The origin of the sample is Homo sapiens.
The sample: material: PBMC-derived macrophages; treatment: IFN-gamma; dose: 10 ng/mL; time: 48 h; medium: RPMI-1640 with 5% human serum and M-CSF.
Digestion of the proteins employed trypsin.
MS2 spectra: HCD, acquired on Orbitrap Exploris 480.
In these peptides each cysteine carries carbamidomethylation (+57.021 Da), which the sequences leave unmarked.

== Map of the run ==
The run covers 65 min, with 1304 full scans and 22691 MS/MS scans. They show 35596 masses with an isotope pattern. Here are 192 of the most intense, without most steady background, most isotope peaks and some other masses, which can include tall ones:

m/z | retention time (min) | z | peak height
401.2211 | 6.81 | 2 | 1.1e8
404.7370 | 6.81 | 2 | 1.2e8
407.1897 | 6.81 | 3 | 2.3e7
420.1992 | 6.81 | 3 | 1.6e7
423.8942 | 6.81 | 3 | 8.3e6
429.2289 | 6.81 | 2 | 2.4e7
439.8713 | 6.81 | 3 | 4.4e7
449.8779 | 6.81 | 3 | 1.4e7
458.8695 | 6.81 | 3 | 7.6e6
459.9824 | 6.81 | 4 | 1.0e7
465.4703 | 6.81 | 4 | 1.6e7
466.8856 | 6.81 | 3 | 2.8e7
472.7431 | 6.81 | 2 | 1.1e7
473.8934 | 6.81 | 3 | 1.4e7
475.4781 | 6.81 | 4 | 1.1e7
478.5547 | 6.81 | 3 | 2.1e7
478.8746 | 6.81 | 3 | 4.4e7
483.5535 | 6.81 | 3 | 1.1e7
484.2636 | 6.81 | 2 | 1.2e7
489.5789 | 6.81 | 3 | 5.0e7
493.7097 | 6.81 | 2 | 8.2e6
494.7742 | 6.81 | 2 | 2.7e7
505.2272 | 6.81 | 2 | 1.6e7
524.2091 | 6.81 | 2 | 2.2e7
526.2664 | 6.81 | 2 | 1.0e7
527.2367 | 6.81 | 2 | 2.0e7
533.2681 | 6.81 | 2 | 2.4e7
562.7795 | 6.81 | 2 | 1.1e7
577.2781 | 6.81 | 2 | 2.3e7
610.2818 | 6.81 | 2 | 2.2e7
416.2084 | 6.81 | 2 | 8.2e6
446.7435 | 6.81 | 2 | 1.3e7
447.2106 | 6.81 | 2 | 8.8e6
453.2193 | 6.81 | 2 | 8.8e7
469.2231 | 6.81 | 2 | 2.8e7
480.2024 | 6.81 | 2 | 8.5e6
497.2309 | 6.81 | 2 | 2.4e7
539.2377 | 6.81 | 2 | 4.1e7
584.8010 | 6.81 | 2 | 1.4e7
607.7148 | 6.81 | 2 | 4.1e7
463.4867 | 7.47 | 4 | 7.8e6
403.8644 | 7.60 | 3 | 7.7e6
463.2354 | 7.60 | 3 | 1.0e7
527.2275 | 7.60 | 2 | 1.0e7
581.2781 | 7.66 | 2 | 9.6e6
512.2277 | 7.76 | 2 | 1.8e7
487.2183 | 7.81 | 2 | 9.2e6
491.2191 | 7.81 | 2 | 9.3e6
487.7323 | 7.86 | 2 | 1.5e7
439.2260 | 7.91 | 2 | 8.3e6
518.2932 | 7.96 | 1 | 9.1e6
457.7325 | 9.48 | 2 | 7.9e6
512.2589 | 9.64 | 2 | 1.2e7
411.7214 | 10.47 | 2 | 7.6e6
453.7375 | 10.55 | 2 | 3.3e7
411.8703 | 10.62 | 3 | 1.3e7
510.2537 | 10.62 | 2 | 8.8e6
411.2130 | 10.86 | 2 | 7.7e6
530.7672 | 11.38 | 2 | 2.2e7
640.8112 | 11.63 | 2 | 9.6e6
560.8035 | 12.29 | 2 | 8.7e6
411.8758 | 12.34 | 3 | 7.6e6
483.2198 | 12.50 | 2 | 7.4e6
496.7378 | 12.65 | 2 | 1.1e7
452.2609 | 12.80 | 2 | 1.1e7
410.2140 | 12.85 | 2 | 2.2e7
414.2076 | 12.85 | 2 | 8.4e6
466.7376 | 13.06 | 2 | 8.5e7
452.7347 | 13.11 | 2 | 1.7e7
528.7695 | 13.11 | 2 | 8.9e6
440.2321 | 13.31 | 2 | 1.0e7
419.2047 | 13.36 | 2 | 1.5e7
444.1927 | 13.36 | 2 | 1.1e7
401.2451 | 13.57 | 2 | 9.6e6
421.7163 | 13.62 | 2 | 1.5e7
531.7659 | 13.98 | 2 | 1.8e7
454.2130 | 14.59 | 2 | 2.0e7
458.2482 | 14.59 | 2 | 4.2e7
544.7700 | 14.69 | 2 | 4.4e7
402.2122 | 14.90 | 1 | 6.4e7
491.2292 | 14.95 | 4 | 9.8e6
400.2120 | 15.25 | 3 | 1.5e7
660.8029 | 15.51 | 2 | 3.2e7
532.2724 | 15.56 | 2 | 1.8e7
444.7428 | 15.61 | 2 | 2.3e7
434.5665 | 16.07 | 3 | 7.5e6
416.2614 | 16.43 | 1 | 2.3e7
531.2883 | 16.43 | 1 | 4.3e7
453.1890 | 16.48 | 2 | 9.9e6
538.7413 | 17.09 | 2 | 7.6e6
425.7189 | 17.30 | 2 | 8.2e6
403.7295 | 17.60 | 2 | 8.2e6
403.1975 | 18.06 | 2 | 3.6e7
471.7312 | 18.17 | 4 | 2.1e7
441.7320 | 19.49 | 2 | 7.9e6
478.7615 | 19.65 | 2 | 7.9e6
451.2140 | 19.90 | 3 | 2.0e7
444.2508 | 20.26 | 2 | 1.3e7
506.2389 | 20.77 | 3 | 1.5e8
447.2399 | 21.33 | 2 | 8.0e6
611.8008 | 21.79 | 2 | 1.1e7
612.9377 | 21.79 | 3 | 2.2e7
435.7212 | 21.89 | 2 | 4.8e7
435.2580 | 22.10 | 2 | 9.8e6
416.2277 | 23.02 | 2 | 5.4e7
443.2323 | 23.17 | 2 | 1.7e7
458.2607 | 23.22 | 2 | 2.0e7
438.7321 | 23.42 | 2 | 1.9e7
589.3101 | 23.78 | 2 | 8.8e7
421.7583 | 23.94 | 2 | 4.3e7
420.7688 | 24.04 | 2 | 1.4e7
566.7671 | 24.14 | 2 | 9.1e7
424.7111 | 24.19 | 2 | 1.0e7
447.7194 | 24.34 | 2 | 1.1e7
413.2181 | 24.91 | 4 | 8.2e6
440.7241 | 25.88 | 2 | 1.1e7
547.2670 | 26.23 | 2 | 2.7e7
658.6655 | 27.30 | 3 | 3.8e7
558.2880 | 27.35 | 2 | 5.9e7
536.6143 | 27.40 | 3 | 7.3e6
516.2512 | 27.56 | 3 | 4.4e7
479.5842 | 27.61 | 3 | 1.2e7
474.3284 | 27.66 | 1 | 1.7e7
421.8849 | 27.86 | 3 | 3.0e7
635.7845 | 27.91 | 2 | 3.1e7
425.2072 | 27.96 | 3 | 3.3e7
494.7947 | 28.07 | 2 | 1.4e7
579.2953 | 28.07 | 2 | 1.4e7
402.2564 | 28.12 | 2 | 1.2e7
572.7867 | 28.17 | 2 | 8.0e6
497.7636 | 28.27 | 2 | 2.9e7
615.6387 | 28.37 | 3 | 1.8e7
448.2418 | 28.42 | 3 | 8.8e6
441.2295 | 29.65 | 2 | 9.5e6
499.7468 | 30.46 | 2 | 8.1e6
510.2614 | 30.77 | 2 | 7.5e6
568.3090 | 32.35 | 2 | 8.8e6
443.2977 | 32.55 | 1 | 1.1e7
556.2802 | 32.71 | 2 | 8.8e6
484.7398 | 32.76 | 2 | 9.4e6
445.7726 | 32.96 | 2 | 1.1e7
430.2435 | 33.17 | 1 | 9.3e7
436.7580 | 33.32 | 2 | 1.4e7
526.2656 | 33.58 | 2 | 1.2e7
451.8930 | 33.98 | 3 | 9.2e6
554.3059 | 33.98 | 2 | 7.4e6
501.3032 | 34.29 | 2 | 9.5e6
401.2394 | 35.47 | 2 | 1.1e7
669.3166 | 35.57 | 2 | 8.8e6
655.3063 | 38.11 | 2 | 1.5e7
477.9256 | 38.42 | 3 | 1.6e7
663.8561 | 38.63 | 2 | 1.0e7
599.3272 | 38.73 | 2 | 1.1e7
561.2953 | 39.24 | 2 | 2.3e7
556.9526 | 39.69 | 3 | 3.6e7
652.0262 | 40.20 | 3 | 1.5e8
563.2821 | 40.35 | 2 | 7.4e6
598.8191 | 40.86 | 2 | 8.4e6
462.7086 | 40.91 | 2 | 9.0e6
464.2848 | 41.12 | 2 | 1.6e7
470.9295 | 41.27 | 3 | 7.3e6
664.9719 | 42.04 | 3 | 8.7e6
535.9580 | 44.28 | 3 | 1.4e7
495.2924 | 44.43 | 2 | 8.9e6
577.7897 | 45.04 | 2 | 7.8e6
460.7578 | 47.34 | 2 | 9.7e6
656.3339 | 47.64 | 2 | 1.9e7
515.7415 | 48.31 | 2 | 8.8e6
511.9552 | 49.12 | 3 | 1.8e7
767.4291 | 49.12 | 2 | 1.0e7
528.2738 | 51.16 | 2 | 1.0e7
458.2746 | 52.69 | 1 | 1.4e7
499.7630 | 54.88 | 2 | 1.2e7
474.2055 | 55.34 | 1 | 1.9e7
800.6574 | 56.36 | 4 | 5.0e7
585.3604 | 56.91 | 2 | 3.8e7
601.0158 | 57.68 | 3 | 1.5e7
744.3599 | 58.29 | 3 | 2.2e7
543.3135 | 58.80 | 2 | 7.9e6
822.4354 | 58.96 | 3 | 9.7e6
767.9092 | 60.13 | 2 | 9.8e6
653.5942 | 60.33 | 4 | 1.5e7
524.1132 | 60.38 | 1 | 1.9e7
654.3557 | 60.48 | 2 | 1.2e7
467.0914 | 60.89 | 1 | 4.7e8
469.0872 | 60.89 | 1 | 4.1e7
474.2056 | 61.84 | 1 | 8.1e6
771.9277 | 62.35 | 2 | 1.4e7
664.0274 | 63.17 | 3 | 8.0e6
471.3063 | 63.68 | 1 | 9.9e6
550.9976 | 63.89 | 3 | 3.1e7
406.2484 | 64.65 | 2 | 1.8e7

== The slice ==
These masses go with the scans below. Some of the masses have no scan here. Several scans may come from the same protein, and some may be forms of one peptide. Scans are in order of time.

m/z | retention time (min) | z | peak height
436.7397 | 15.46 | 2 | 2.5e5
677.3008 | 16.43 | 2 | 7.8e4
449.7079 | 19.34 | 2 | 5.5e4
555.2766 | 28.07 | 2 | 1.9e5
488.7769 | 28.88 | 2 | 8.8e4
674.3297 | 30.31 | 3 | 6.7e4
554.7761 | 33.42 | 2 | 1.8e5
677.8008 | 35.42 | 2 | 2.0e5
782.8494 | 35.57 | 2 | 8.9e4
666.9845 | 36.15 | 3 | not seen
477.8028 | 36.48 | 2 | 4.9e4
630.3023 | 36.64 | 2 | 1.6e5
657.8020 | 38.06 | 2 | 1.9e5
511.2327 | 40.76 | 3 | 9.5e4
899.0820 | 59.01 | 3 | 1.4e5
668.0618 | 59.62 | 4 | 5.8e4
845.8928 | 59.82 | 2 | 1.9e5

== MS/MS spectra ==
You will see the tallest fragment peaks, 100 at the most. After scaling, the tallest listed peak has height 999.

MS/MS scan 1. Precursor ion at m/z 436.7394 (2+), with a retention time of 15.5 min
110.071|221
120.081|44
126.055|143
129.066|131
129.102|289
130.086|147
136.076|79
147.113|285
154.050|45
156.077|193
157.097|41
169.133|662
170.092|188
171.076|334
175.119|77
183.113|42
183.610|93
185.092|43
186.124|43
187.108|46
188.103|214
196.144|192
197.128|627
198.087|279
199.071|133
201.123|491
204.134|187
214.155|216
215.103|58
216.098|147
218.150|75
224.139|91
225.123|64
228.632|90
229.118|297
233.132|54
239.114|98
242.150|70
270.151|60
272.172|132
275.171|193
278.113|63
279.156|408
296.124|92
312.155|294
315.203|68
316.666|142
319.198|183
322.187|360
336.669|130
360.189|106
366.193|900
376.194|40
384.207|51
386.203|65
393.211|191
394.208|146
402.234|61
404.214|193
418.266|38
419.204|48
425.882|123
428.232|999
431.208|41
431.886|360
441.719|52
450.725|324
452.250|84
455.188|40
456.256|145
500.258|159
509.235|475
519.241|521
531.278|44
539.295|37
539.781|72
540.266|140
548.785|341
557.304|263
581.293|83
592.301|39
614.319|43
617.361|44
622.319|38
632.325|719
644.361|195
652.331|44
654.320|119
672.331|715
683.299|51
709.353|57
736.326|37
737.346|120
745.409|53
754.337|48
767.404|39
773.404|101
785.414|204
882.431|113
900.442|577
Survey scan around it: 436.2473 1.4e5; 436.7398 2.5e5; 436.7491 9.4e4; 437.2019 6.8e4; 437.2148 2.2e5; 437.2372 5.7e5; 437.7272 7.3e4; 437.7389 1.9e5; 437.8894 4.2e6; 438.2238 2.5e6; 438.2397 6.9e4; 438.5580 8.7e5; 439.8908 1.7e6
Rank 1: VELESPAK, probability 0.99
Ions assigned:
  147.11 y1
  218.15 y2
  315.20 y3
  402.23 y4
  531.28 y5
  644.36 y6
  773.40 y7
  229.12 b2
  129.10 y1-H2O
  130.09 y1-NH3
  540.27 b5-H2O
  201.12 a2

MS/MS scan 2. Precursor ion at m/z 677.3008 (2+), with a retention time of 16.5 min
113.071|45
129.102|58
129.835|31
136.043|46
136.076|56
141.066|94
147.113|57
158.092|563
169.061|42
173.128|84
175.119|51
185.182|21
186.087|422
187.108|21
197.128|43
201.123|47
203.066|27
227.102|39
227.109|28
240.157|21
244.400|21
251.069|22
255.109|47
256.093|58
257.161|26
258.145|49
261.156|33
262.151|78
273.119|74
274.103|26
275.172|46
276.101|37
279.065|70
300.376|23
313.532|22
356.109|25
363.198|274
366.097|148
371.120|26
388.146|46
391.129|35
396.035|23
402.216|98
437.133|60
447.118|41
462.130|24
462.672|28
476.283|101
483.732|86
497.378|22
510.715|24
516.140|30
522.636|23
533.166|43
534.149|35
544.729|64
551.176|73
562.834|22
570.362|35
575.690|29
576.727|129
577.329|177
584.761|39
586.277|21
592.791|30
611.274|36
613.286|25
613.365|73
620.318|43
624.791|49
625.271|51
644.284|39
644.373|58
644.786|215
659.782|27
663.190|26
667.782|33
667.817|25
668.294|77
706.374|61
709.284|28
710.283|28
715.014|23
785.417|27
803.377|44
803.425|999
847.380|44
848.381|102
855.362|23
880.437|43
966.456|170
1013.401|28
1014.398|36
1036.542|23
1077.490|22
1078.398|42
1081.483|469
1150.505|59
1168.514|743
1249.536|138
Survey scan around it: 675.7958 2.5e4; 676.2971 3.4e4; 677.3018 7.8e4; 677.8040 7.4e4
Rank 1: NASDM[+31.9898]PETITSR, probability 0.90
Ions assigned:
  175.12 y1
  262.15 y2
  363.20 y3
  476.28 y4
  577.33 y5
  706.37 y6
  803.43 y7
  402.22 y7 2+
  966.46 y8
  483.73 y8 2+
  1081.48 y9
  1168.51 y10
  584.76 y10 2+
  186.09 b2
  273.12 b3
  388.15 b4
  551.18 b5
  785.42 y7-H2O
  1150.51 y10-H2O
  611.27 y11-H2O 2+
  169.06 b2-NH3
  255.11 b3-H2O
  256.09 b3-NH3
  371.12 b4-NH3
  533.17 b5-H2O
  534.15 b5-NH3
  158.09 a2
  668.29 parent-H2O 2+
  203.07 internal SD
  227.10 internal PE
  251.07 internal DM[+31.9898]-CO
  274.10 internal ASD
  279.07 internal DM[+31.9898]
  366.10 internal SDM[+31.9898]
  437.13 internal ASDM[+31.9898]

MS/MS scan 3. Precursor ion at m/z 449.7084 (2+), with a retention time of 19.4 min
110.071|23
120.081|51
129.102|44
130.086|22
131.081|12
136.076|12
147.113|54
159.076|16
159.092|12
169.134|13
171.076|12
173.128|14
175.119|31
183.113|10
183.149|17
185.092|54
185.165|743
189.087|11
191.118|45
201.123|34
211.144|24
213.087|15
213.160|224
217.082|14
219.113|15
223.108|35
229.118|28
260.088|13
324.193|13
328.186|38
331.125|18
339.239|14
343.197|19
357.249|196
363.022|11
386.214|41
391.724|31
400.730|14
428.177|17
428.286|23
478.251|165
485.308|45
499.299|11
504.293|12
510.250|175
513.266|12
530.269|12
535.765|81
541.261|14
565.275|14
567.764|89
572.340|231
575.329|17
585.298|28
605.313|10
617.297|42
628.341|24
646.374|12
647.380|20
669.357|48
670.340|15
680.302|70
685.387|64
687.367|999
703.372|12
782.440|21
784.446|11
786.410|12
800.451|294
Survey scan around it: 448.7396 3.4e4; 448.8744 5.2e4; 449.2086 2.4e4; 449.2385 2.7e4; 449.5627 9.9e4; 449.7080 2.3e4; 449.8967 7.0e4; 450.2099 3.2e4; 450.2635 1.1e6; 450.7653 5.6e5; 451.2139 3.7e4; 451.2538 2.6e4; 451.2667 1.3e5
Rank 1: AFDM[+31.9898]INR, probability 0.30; else none of these, probability 0.70
Ions assigned:
  175.12 y1
  565.28 y4
  680.30 y5
  219.11 b2
  191.12 a2
  120.08 imm(F)

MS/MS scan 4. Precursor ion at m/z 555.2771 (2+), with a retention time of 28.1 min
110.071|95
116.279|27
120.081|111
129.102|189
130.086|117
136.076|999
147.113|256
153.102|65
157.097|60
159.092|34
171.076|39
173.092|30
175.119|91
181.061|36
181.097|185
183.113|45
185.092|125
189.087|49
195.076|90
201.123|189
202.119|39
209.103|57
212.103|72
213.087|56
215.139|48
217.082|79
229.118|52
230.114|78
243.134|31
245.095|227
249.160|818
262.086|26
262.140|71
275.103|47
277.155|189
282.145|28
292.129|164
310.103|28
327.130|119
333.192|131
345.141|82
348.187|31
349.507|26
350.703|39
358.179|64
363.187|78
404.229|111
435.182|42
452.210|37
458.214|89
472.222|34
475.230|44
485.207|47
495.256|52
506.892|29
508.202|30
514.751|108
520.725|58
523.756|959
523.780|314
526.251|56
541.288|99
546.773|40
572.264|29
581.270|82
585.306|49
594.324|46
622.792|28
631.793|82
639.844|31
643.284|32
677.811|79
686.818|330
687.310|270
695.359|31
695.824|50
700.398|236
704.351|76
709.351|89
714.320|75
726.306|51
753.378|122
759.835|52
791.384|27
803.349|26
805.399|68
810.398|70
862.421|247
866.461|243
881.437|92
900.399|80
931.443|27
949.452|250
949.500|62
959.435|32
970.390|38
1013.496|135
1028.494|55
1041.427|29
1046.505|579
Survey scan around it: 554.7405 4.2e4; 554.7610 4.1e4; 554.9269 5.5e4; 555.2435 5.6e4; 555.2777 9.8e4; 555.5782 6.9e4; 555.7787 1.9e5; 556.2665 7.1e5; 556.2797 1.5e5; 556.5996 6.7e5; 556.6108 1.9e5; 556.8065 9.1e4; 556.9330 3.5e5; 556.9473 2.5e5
Rank 1: EVATDVFNSK, probability 0.90
Ions assigned:
  147.11 y1
  348.19 y3
  495.26 y4
  594.32 y5
  709.35 y6
  810.40 y7
  881.44 y8
  229.12 b2
  129.10 y1-H2O
  130.09 y1-NH3
  282.15 b3-H2O
  201.12 a2
  120.08 imm(F)

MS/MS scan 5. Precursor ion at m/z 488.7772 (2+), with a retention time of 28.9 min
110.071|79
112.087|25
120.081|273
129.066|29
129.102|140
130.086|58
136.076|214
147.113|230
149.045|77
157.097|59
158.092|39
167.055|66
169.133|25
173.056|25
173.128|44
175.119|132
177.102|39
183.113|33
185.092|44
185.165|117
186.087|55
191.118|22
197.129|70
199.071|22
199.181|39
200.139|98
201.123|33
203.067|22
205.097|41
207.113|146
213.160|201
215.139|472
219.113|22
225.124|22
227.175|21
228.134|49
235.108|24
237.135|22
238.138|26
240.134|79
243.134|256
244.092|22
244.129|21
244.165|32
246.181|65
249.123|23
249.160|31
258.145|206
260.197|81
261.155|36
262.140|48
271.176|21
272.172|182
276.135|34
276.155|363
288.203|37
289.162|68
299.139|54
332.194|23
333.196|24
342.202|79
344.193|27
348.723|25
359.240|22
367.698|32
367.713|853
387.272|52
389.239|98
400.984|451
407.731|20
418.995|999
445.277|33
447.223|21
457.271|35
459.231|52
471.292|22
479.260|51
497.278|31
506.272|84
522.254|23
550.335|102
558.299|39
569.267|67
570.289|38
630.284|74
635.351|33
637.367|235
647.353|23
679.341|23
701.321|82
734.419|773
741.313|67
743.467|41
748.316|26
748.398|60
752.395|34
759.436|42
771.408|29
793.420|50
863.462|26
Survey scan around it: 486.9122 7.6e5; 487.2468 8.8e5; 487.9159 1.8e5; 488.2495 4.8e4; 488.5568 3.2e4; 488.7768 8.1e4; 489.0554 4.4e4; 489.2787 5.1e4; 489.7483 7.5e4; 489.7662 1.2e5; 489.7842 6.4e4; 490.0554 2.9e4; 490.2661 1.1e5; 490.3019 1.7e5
Rank 1: LEPSYVIR, probability 0.80; else LEPSYVLR, probability 0.20
I/L variants: identical fragment masses.
Ions assigned (first sequence):
  175.12 y1
  288.20 y2
  387.27 y3
  550.34 y4
  637.37 y5
  734.42 y6
  367.71 y6 2+
  863.46 y7
  243.13 b2
  158.09 y1-NH3
  271.18 y2-NH3
  225.12 b2-H2O
  215.14 a2
  447.22 internal PSYV
  112.09 imm(R-NH3)
  136.08 imm(Y)

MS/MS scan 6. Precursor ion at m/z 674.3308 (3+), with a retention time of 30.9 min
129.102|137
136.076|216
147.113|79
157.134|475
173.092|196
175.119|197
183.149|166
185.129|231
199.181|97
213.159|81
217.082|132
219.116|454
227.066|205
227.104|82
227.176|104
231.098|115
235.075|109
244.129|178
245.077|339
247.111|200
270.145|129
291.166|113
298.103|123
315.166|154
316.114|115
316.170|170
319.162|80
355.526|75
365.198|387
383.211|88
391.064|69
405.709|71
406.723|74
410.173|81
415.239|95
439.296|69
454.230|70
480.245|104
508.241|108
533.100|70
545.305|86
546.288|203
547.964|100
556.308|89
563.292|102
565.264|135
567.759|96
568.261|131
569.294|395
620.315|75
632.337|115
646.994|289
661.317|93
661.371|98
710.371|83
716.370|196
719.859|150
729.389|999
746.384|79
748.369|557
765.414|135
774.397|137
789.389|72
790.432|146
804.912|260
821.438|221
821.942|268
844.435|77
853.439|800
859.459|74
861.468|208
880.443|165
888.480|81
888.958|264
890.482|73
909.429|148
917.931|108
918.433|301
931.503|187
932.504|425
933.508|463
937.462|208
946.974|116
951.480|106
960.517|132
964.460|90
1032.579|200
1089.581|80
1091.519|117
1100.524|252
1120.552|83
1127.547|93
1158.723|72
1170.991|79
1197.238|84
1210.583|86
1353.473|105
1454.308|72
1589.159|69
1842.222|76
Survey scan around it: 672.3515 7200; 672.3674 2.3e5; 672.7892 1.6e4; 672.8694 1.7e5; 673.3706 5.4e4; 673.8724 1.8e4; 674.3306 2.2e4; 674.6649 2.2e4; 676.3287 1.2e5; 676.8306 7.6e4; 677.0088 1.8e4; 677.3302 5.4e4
Rank 1: EDAPIGPHLQSM[+15.9949]PSEQIR, probability 0.99
Ions assigned:
  175.12 y1
  545.31 y4
  632.34 y5
  729.39 y6
  365.20 y6 2+
  1091.52 y9
  719.86 y12 2+
  748.37 y13 2+
  804.91 y14 2+
  853.44 y15 2+
  569.29 y15 3+
  888.96 y16 2+
  245.08 b2
  316.11 b3
  716.37 y13-CH4SO 2+
  821.44 y15-CH4SO 2+
  844.44 y15-H2O 2+
  880.44 y16-NH3 2+
  937.46 y17-H2O 2+
  227.07 b2-H2O
  298.10 b3-H2O
  508.24 b5-H2O
  565.26 b6-H2O
  1127.55 b11-H2O
  217.08 a2
  563.29 internal PHLQS
  821.94 y15-CH4SO 2+ isotope
Probable co-eluting peptide: THSVNGITEEADPTIYSGK, charge 3, m/z 673.66; its peaks: y1 147.11, y3 291.17, y4 454.23, y7 765.41, y9 951.48

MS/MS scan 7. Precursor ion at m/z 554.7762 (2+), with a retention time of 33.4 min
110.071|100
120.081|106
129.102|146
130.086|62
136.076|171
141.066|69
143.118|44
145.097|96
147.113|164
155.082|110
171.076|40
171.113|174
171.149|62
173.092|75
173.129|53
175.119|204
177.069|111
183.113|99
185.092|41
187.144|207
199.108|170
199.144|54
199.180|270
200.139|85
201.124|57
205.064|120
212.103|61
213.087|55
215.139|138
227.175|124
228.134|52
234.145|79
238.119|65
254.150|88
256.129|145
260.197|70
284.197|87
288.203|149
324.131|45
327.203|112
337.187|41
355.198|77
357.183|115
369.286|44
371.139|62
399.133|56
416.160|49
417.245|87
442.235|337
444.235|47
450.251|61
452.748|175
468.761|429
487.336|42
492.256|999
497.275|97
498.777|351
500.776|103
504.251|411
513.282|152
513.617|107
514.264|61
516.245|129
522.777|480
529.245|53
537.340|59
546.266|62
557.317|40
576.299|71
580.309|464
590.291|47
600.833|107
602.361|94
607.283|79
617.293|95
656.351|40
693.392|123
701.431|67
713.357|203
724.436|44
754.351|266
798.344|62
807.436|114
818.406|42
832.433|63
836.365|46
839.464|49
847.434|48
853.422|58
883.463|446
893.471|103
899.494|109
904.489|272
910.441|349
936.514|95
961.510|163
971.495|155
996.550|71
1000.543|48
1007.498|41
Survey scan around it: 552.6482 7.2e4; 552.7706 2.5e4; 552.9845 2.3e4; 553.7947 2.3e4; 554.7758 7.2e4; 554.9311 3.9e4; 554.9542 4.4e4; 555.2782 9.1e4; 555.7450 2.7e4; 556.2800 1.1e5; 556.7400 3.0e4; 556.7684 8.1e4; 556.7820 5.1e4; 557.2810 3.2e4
Rank 1: no peptide assigned

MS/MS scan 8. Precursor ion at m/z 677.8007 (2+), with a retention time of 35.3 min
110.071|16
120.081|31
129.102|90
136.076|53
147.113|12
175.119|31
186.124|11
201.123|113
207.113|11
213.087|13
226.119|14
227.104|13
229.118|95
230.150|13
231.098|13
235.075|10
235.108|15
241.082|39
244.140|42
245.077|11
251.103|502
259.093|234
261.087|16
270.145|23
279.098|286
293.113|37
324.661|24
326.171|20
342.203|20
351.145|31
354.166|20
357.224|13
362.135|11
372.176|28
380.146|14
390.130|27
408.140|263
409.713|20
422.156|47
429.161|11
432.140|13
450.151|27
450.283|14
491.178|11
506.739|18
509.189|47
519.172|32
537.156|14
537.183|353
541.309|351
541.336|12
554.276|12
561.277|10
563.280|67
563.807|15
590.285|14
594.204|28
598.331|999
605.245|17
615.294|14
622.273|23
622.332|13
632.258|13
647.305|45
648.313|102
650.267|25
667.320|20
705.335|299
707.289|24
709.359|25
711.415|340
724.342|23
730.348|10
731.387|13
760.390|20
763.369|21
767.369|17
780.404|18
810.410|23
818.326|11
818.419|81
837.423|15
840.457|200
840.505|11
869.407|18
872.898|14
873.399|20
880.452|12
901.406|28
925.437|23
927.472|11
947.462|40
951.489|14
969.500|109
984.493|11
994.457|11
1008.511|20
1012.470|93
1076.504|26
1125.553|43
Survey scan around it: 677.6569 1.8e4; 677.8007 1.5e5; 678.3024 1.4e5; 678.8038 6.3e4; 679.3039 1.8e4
Rank 1: DYEEIGP[+15.9949]SICR, probability 0.70; else none of these, probability 0.30
Ions assigned:
  175.12 y1
  648.31 y5
  324.66 y5 2+
  705.34 y6
  818.42 y7
  409.71 y7 2+
  947.46 y8
  1076.50 y9
  279.10 b2
  408.14 b3
  537.18 b4
  650.27 b5
  707.29 b6
  261.09 b2-H2O
  390.13 b3-H2O
  519.17 b4-H2O
  632.26 b5-H2O
  251.10 a2
  380.15 a3
  509.19 a4
  622.27 a5
  354.17 internal EEI-H2O
  372.18 internal EEI
  422.16 internal YEE
  136.08 imm(Y)

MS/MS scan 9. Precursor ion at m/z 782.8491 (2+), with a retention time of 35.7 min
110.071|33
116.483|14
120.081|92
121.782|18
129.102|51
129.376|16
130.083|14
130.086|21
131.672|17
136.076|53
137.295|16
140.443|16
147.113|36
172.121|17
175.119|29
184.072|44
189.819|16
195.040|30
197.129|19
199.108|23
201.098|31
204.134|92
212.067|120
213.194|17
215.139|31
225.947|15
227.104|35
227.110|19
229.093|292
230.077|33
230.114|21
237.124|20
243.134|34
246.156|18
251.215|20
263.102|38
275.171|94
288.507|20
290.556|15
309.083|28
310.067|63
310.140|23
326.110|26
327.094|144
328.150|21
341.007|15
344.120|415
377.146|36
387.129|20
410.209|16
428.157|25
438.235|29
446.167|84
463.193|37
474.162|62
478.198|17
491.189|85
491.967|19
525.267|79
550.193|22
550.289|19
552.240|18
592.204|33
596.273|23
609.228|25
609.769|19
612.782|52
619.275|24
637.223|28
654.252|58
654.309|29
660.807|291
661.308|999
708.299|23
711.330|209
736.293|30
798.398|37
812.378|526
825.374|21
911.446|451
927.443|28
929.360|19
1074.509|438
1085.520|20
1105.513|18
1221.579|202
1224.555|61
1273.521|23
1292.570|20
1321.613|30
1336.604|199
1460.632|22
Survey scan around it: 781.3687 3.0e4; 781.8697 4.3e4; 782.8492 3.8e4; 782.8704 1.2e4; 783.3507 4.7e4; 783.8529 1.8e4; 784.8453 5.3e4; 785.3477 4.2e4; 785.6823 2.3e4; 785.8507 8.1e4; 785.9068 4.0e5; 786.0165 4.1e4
Rank 1: NNDFYVTGESYAGK, probability 0.99
Ions assigned:
  147.11 y1
  204.13 y2
  275.17 y3
  438.24 y4
  525.27 y5
  654.31 y6
  711.33 y7
  812.38 y8
  911.45 y9
  1074.51 y10
  1221.58 y11
  1336.60 y12
  229.09 b2
  344.12 b3
  491.19 b4
  654.25 b5
  129.10 y1-H2O
  130.09 y1-NH3
  212.07 b2-NH3
  326.11 b3-H2O
  327.09 b3-NH3
  474.16 b4-NH3
  637.22 b5-NH3
  736.29 b6-NH3
  201.10 a2
  463.19 a4
  230.08 internal ND
  263.10 internal DF
  377.15 internal NDF
  410.21 internal FYV
  120.08 imm(F)
  136.08 imm(Y)

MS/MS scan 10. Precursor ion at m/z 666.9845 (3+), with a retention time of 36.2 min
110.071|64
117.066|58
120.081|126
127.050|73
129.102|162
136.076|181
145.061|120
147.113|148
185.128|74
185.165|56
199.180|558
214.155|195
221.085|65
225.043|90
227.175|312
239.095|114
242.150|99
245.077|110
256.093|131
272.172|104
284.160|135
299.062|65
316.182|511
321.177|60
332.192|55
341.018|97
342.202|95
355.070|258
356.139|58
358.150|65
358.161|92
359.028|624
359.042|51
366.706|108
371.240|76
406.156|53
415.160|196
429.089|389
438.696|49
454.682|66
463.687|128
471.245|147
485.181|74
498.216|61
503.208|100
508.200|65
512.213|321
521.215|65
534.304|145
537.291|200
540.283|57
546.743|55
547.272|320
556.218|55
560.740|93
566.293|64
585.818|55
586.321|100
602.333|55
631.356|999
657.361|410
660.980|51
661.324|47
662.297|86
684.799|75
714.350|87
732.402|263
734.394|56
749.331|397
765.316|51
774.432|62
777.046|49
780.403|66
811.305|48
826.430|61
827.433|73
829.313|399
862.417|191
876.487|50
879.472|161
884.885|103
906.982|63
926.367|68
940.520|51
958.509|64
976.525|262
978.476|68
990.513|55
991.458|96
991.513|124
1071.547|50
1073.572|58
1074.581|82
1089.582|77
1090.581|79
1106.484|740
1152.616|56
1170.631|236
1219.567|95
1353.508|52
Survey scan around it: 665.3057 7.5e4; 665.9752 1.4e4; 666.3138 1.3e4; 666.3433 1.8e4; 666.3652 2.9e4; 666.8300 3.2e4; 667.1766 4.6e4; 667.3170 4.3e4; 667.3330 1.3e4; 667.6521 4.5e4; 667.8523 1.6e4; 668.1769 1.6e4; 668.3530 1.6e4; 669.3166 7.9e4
Rank 1: GSEAEAHM[+15.9949]PPPFTPYVPR, probability 0.99
Ions assigned:
  272.17 y2
  371.24 y3
  534.30 y4
  631.36 y5
  316.18 y5 2+
  732.40 y6
  366.71 y6 2+
  879.47 y7
  976.53 y8
  1073.57 y9
  537.29 y9 2+
  1170.63 y10
  585.82 y10 2+
  145.06 b2
  829.31 b8
  415.16 b8 2+
  926.37 b9
  463.69 b9 2+
  512.21 b10 2+
  560.74 b11 2+
  684.80 b13 2+
  958.51 y8-H2O
  1152.62 y10-H2O
  127.05 b2-H2O
  256.09 b3-H2O
  765.32 b8-CH4SO
  811.31 b8-H2O
  406.16 b8-H2O 2+
  454.68 b9-H2O 2+
  503.21 b10-H2O 2+
  117.07 a2
  660.98 parent-H2O 3+
  356.14 internal AHM[+15.9949]
  485.18 internal EAHM[+15.9949]
  540.28 internal PPPFT
  110.07 imm(H)
  120.08 imm(F)
  136.08 imm(Y)

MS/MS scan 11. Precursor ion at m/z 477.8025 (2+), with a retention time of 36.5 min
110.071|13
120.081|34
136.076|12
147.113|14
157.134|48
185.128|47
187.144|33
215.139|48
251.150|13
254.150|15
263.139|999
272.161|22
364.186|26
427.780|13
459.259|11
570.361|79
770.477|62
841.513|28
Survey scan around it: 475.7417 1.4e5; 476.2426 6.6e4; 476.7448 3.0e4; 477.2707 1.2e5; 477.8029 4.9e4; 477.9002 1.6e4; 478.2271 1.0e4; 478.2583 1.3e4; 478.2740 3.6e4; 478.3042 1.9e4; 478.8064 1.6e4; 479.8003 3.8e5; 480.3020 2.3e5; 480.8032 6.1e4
Rank 1: LASLPPTKK, probability 0.80; else LASLPGGVLK, probability 0.05
More than one peptide fits the precursor and some of the fragments.
Ions assigned (first sequence):
  147.11 y1
  570.36 y5
  770.48 y7
  841.51 y8
  185.13 b2
  272.16 b3
  254.15 b3-H2O
  157.13 a2

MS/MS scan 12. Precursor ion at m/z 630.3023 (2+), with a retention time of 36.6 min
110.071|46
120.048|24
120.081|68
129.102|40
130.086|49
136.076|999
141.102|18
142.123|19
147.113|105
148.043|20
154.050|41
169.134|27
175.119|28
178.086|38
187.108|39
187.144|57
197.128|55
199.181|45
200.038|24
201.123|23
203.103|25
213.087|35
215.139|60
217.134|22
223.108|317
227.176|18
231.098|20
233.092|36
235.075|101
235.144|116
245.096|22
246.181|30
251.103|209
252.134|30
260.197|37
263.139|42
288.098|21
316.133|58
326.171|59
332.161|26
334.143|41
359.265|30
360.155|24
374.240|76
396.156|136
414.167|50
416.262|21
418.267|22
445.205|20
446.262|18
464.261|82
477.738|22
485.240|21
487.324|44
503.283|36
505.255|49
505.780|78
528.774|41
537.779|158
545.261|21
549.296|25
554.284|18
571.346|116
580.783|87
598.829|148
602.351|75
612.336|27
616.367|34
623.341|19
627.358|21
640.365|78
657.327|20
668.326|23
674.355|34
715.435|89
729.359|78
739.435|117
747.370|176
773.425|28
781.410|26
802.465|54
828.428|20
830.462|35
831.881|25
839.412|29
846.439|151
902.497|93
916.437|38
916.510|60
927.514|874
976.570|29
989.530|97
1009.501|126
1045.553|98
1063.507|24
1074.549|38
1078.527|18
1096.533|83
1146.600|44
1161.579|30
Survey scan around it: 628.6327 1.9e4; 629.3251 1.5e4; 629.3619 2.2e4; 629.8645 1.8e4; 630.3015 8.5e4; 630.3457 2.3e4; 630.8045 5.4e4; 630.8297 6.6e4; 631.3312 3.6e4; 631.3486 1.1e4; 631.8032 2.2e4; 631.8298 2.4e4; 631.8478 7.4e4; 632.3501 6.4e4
Rank 1: YSYVCP[+15.9949]DLVK, probability 0.75; else none of these, probability 0.25
Ions assigned:
  147.11 y1
  246.18 y2
  359.27 y3
  747.37 y6
  846.44 y7
  1009.50 y8
  505.26 y8 2+
  1096.53 y9
  251.10 b2
  414.17 b3
  129.10 y1-H2O
  130.09 y1-NH3
  729.36 y6-H2O
  828.43 y7-H2O
  1078.53 y9-H2O
  233.09 b2-H2O
  396.16 b3-H2O
  223.11 a2
  136.08 imm(Y)

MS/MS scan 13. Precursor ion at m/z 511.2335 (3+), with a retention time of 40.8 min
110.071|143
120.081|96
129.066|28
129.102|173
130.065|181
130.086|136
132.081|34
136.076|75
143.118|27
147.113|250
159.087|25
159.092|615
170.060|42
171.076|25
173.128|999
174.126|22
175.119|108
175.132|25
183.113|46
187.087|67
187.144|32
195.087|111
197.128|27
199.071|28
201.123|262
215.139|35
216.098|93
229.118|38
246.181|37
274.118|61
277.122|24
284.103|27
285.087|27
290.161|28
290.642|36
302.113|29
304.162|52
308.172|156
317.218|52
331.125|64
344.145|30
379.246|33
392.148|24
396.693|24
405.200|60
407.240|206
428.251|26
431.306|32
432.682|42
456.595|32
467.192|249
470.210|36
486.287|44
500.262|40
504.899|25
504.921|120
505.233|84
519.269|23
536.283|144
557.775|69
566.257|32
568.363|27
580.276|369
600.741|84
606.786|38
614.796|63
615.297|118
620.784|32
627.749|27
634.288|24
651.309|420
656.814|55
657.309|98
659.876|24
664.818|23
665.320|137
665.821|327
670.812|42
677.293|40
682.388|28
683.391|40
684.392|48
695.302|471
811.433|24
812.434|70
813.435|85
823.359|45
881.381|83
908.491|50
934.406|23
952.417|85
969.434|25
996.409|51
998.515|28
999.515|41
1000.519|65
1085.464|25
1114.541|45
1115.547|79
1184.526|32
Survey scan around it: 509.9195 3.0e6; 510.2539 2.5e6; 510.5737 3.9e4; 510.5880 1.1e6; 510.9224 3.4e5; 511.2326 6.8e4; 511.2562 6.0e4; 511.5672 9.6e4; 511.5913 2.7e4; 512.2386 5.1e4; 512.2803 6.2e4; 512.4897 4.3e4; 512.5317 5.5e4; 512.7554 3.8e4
Rank 1: HGIVEDWDLM[+31.9898]ER, probability 0.90
Ions assigned:
  175.12 y1
  304.16 y2
  467.19 y3
  580.28 y4
  290.64 y4 2+
  695.30 y5
  881.38 y6
  996.41 y7
  195.09 b2
  308.17 b3
  407.24 b4
  536.28 b5
  651.31 b6
  952.42 b8
  677.29 y5-H2O
  432.68 y6-NH3 2+
  290.16 b3-H2O
  934.41 b8-H2O
  379.25 a4
  505.23 parent-H2O 3+
  344.15 internal VED
  392.15 internal DLM[+31.9898]
  110.07 imm(H)
  159.09 imm(W)

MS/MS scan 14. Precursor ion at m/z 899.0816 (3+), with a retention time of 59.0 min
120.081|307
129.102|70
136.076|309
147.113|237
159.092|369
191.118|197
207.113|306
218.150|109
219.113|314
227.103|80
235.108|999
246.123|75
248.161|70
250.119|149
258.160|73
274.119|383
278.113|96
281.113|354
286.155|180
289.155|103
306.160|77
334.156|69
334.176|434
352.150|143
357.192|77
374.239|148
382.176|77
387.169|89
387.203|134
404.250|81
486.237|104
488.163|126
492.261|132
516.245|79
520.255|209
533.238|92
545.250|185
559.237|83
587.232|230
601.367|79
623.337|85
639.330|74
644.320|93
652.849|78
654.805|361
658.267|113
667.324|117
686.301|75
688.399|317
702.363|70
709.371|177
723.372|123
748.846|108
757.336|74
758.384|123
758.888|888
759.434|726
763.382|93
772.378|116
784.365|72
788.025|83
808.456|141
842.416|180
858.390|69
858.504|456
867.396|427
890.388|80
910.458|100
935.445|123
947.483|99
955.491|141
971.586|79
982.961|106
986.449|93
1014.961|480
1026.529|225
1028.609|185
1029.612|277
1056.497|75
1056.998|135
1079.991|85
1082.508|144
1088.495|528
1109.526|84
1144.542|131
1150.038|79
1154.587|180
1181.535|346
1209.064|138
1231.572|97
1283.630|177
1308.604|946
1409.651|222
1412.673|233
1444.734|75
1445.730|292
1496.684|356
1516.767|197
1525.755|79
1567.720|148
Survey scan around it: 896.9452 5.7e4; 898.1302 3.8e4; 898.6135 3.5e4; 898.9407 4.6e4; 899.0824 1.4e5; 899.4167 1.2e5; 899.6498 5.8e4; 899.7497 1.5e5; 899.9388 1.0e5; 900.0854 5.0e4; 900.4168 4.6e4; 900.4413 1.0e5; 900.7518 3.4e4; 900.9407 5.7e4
Rank 1: YAVWFGGSM[+15.9949]LASTPEFYQVCHTK, probability 0.99
Ions assigned:
  147.11 y1
  248.16 y2
  545.25 y4
  644.32 y5
  772.38 y6
  935.45 y7
  1082.51 y8
  1308.60 y10
  654.81 y10 2+
  1409.65 y11
  1496.68 y12
  748.85 y12 2+
  1567.72 y13
  784.37 y13 2+
  986.45 y17 2+
  1014.96 y18 2+
  1088.50 y19 2+
  1181.54 y20 2+
  788.03 y20 3+
  235.11 b2
  334.18 b3
  520.26 b4
  667.32 b5
  129.10 y1-H2O
  982.96 y18-CH4SO 2+
  1056.50 y19-CH4SO 2+
  1079.99 y19-NH3 2+
  207.11 a2
  492.26 a4
  639.33 a5
  227.10 internal PE
  258.16 internal VW-CO
  286.16 internal VW
  306.16 internal WF-CO
  334.16 internal WF
  357.19 internal AVW
  120.08 imm(F)
  136.08 imm(Y)
  159.09 imm(W)
  1057.00 y19-CH4SO 2+ isotope

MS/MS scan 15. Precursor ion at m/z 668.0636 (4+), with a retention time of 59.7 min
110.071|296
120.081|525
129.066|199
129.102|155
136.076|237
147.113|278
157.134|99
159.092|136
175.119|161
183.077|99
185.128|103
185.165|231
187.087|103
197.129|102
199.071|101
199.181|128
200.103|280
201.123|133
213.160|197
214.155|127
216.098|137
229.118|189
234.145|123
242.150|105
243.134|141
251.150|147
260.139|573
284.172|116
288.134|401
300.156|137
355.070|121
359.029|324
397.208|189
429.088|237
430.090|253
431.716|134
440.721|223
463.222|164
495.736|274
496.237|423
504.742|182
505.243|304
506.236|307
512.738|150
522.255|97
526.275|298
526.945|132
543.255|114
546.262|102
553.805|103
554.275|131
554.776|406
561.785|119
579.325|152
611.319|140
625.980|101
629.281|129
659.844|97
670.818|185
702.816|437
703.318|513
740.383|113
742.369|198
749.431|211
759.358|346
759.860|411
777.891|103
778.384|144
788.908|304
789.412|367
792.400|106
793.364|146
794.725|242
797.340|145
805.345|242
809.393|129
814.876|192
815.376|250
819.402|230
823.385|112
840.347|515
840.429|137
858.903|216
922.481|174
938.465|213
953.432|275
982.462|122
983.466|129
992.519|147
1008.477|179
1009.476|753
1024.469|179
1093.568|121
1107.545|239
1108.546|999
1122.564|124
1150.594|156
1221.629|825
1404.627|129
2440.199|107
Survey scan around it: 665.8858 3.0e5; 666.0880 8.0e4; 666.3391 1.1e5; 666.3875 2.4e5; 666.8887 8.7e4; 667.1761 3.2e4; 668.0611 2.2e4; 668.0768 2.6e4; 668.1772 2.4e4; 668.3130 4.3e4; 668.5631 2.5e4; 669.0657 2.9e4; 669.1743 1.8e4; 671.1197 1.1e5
Rank 1: SQHLDSDGLAQIFM[+15.9949]QYGDHLYSK, probability 0.99
Ions assigned:
  147.11 y1
  234.15 y2
  397.21 y3
  819.40 y7
  982.46 y8
  629.28 y10 2+
  1404.63 y11
  702.82 y11 2+
  759.36 y12 2+
  823.39 y13 2+
  858.90 y14 2+
  216.10 b2
  840.35 b8
  953.43 b9
  1024.47 b10
  512.74 b10 2+
  129.10 y1-H2O
  670.82 y11-CH4SO 2+
  814.88 y13-NH3 2+
  199.07 b2-NH3
  242.15 internal GLA
  110.07 imm(H)
  120.08 imm(F)
  136.08 imm(Y)
  703.32 y11 2+ isotope
  759.86 y12 2+ isotope
  815.38 y13-NH3 2+ isotope
  983.47 y8 isotope

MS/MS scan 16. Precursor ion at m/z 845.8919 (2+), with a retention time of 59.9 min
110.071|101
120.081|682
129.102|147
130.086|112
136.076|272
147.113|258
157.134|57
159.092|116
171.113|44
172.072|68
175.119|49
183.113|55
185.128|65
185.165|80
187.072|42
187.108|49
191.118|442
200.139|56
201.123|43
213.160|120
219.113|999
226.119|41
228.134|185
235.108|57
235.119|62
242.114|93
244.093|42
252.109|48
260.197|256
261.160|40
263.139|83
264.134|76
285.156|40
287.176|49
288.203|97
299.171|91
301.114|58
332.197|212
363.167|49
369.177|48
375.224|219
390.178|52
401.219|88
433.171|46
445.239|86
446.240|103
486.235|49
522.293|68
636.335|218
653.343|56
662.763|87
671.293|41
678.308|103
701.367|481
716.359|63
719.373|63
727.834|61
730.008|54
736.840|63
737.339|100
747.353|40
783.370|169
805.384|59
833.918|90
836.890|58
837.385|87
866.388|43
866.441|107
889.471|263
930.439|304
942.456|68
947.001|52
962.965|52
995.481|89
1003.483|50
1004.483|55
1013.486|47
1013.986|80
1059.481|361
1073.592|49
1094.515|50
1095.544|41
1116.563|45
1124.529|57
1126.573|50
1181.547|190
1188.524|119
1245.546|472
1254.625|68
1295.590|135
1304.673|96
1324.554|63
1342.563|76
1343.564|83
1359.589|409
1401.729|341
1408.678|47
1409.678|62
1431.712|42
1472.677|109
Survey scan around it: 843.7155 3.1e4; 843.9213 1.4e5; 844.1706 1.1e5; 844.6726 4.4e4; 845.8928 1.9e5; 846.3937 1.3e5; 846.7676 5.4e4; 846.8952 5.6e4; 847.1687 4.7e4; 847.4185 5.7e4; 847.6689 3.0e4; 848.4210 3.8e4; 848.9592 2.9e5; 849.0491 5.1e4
Rank 1: FALNGEEFM[+15.9949]NFDLK, probability 0.99
Ions assigned:
  147.11 y1
  260.20 y2
  375.22 y3
  522.29 y4
  636.34 y5
  783.37 y6
  930.44 y7
  1059.48 y8
  1188.52 y9
  1245.55 y10
  1359.59 y11
  1472.68 y12
  736.84 y12 2+
  219.11 b2
  332.20 b3
  446.24 b4
  129.10 y1-H2O
  130.09 y1-NH3
  719.37 y6-CH4SO
  866.44 y7-CH4SO
  995.48 y8-CH4SO
  1124.53 y9-CH4SO
  1181.55 y10-CH4SO
  1295.59 y11-CH4SO
  1342.56 y11-NH3
  671.29 y11-H2O 2+
  1408.68 y12-CH4SO
  727.83 y12-H2O 2+
  486.24 b5-NH3
  191.12 a2
  836.89 parent-H2O 2+
  837.39 parent-NH3 2+
  157.13 internal AL-CO
  172.07 internal NG
  185.13 internal AL
  187.07 internal GE
  200.14 internal LN-CO
  228.13 internal LN
  285.16 internal LNG
  299.17 internal ALN
  301.11 internal NGE
  120.08 imm(F)
  737.34 y12 2+ isotope
  1343.56 y11-NH3 isotope
  1409.68 y12-CH4SO isotope

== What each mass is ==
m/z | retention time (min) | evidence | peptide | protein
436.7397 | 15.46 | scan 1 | VELESPAK | FCGRT
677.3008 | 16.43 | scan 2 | NASDM[+31.9898]PETITSR | HM13
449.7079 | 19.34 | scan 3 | AFDM[+31.9898]INR (only a guess) | CPVL, if the peptide is right
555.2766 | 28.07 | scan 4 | EVATDVFNSK | TNFAIP8
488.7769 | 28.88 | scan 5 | LEPSYVIR (I or L uncertain) | VPS11 (or a close relative)
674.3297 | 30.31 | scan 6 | EDAPIGPHLQSM[+15.9949]PSEQIR | EIF3A
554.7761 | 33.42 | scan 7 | no label | -
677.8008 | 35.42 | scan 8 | DYEEIGP[+15.9949]SICR (uncertain) | ACTR3, if the peptide is right
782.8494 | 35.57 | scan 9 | NNDFYVTGESYAGK | CPVL
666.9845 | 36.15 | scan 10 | GSEAEAHM[+15.9949]PPPFTPYVPR | TMEM63A
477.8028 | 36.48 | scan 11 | LASLPPTKK (uncertain) | -
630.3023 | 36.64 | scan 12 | YSYVCP[+15.9949]DLVK (uncertain) | ACTR3, if the peptide is right
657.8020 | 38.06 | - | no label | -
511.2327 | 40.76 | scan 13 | HGIVEDWDLM[+31.9898]ER | ACTR3
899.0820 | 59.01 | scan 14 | YAVWFGGSM[+15.9949]LASTPEFYQVCHTK | ACTR3
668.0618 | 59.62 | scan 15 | SQHLDSDGLAQIFM[+15.9949]QYGDHLYSK | VPS11
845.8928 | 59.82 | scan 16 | FALNGEEFM[+15.9949]NFDLK | FCGRT

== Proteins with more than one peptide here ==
- Scans 1 and 16: 2 peptides of IgG receptor FcRn large subunit p51 (FCGRT, P55899). These scans cover residues 133-146 and 288-295 of its 365 residues.
- Scans 5 and 15: 2 peptides of Vacuolar protein sorting-associated protein 11 homolog (VPS11, Q9H270). These scans cover residues 379-401 and 418-425 of its 941 residues. 1 of the peptides could also come from a close relative.
- Scans 13 and 14: 2 peptides of Actin-related protein 3 (ACTR3, P61158). These scans cover residues 80-91 and 375-397 of its 418 residues. Scans 8 and 12 may belong here too.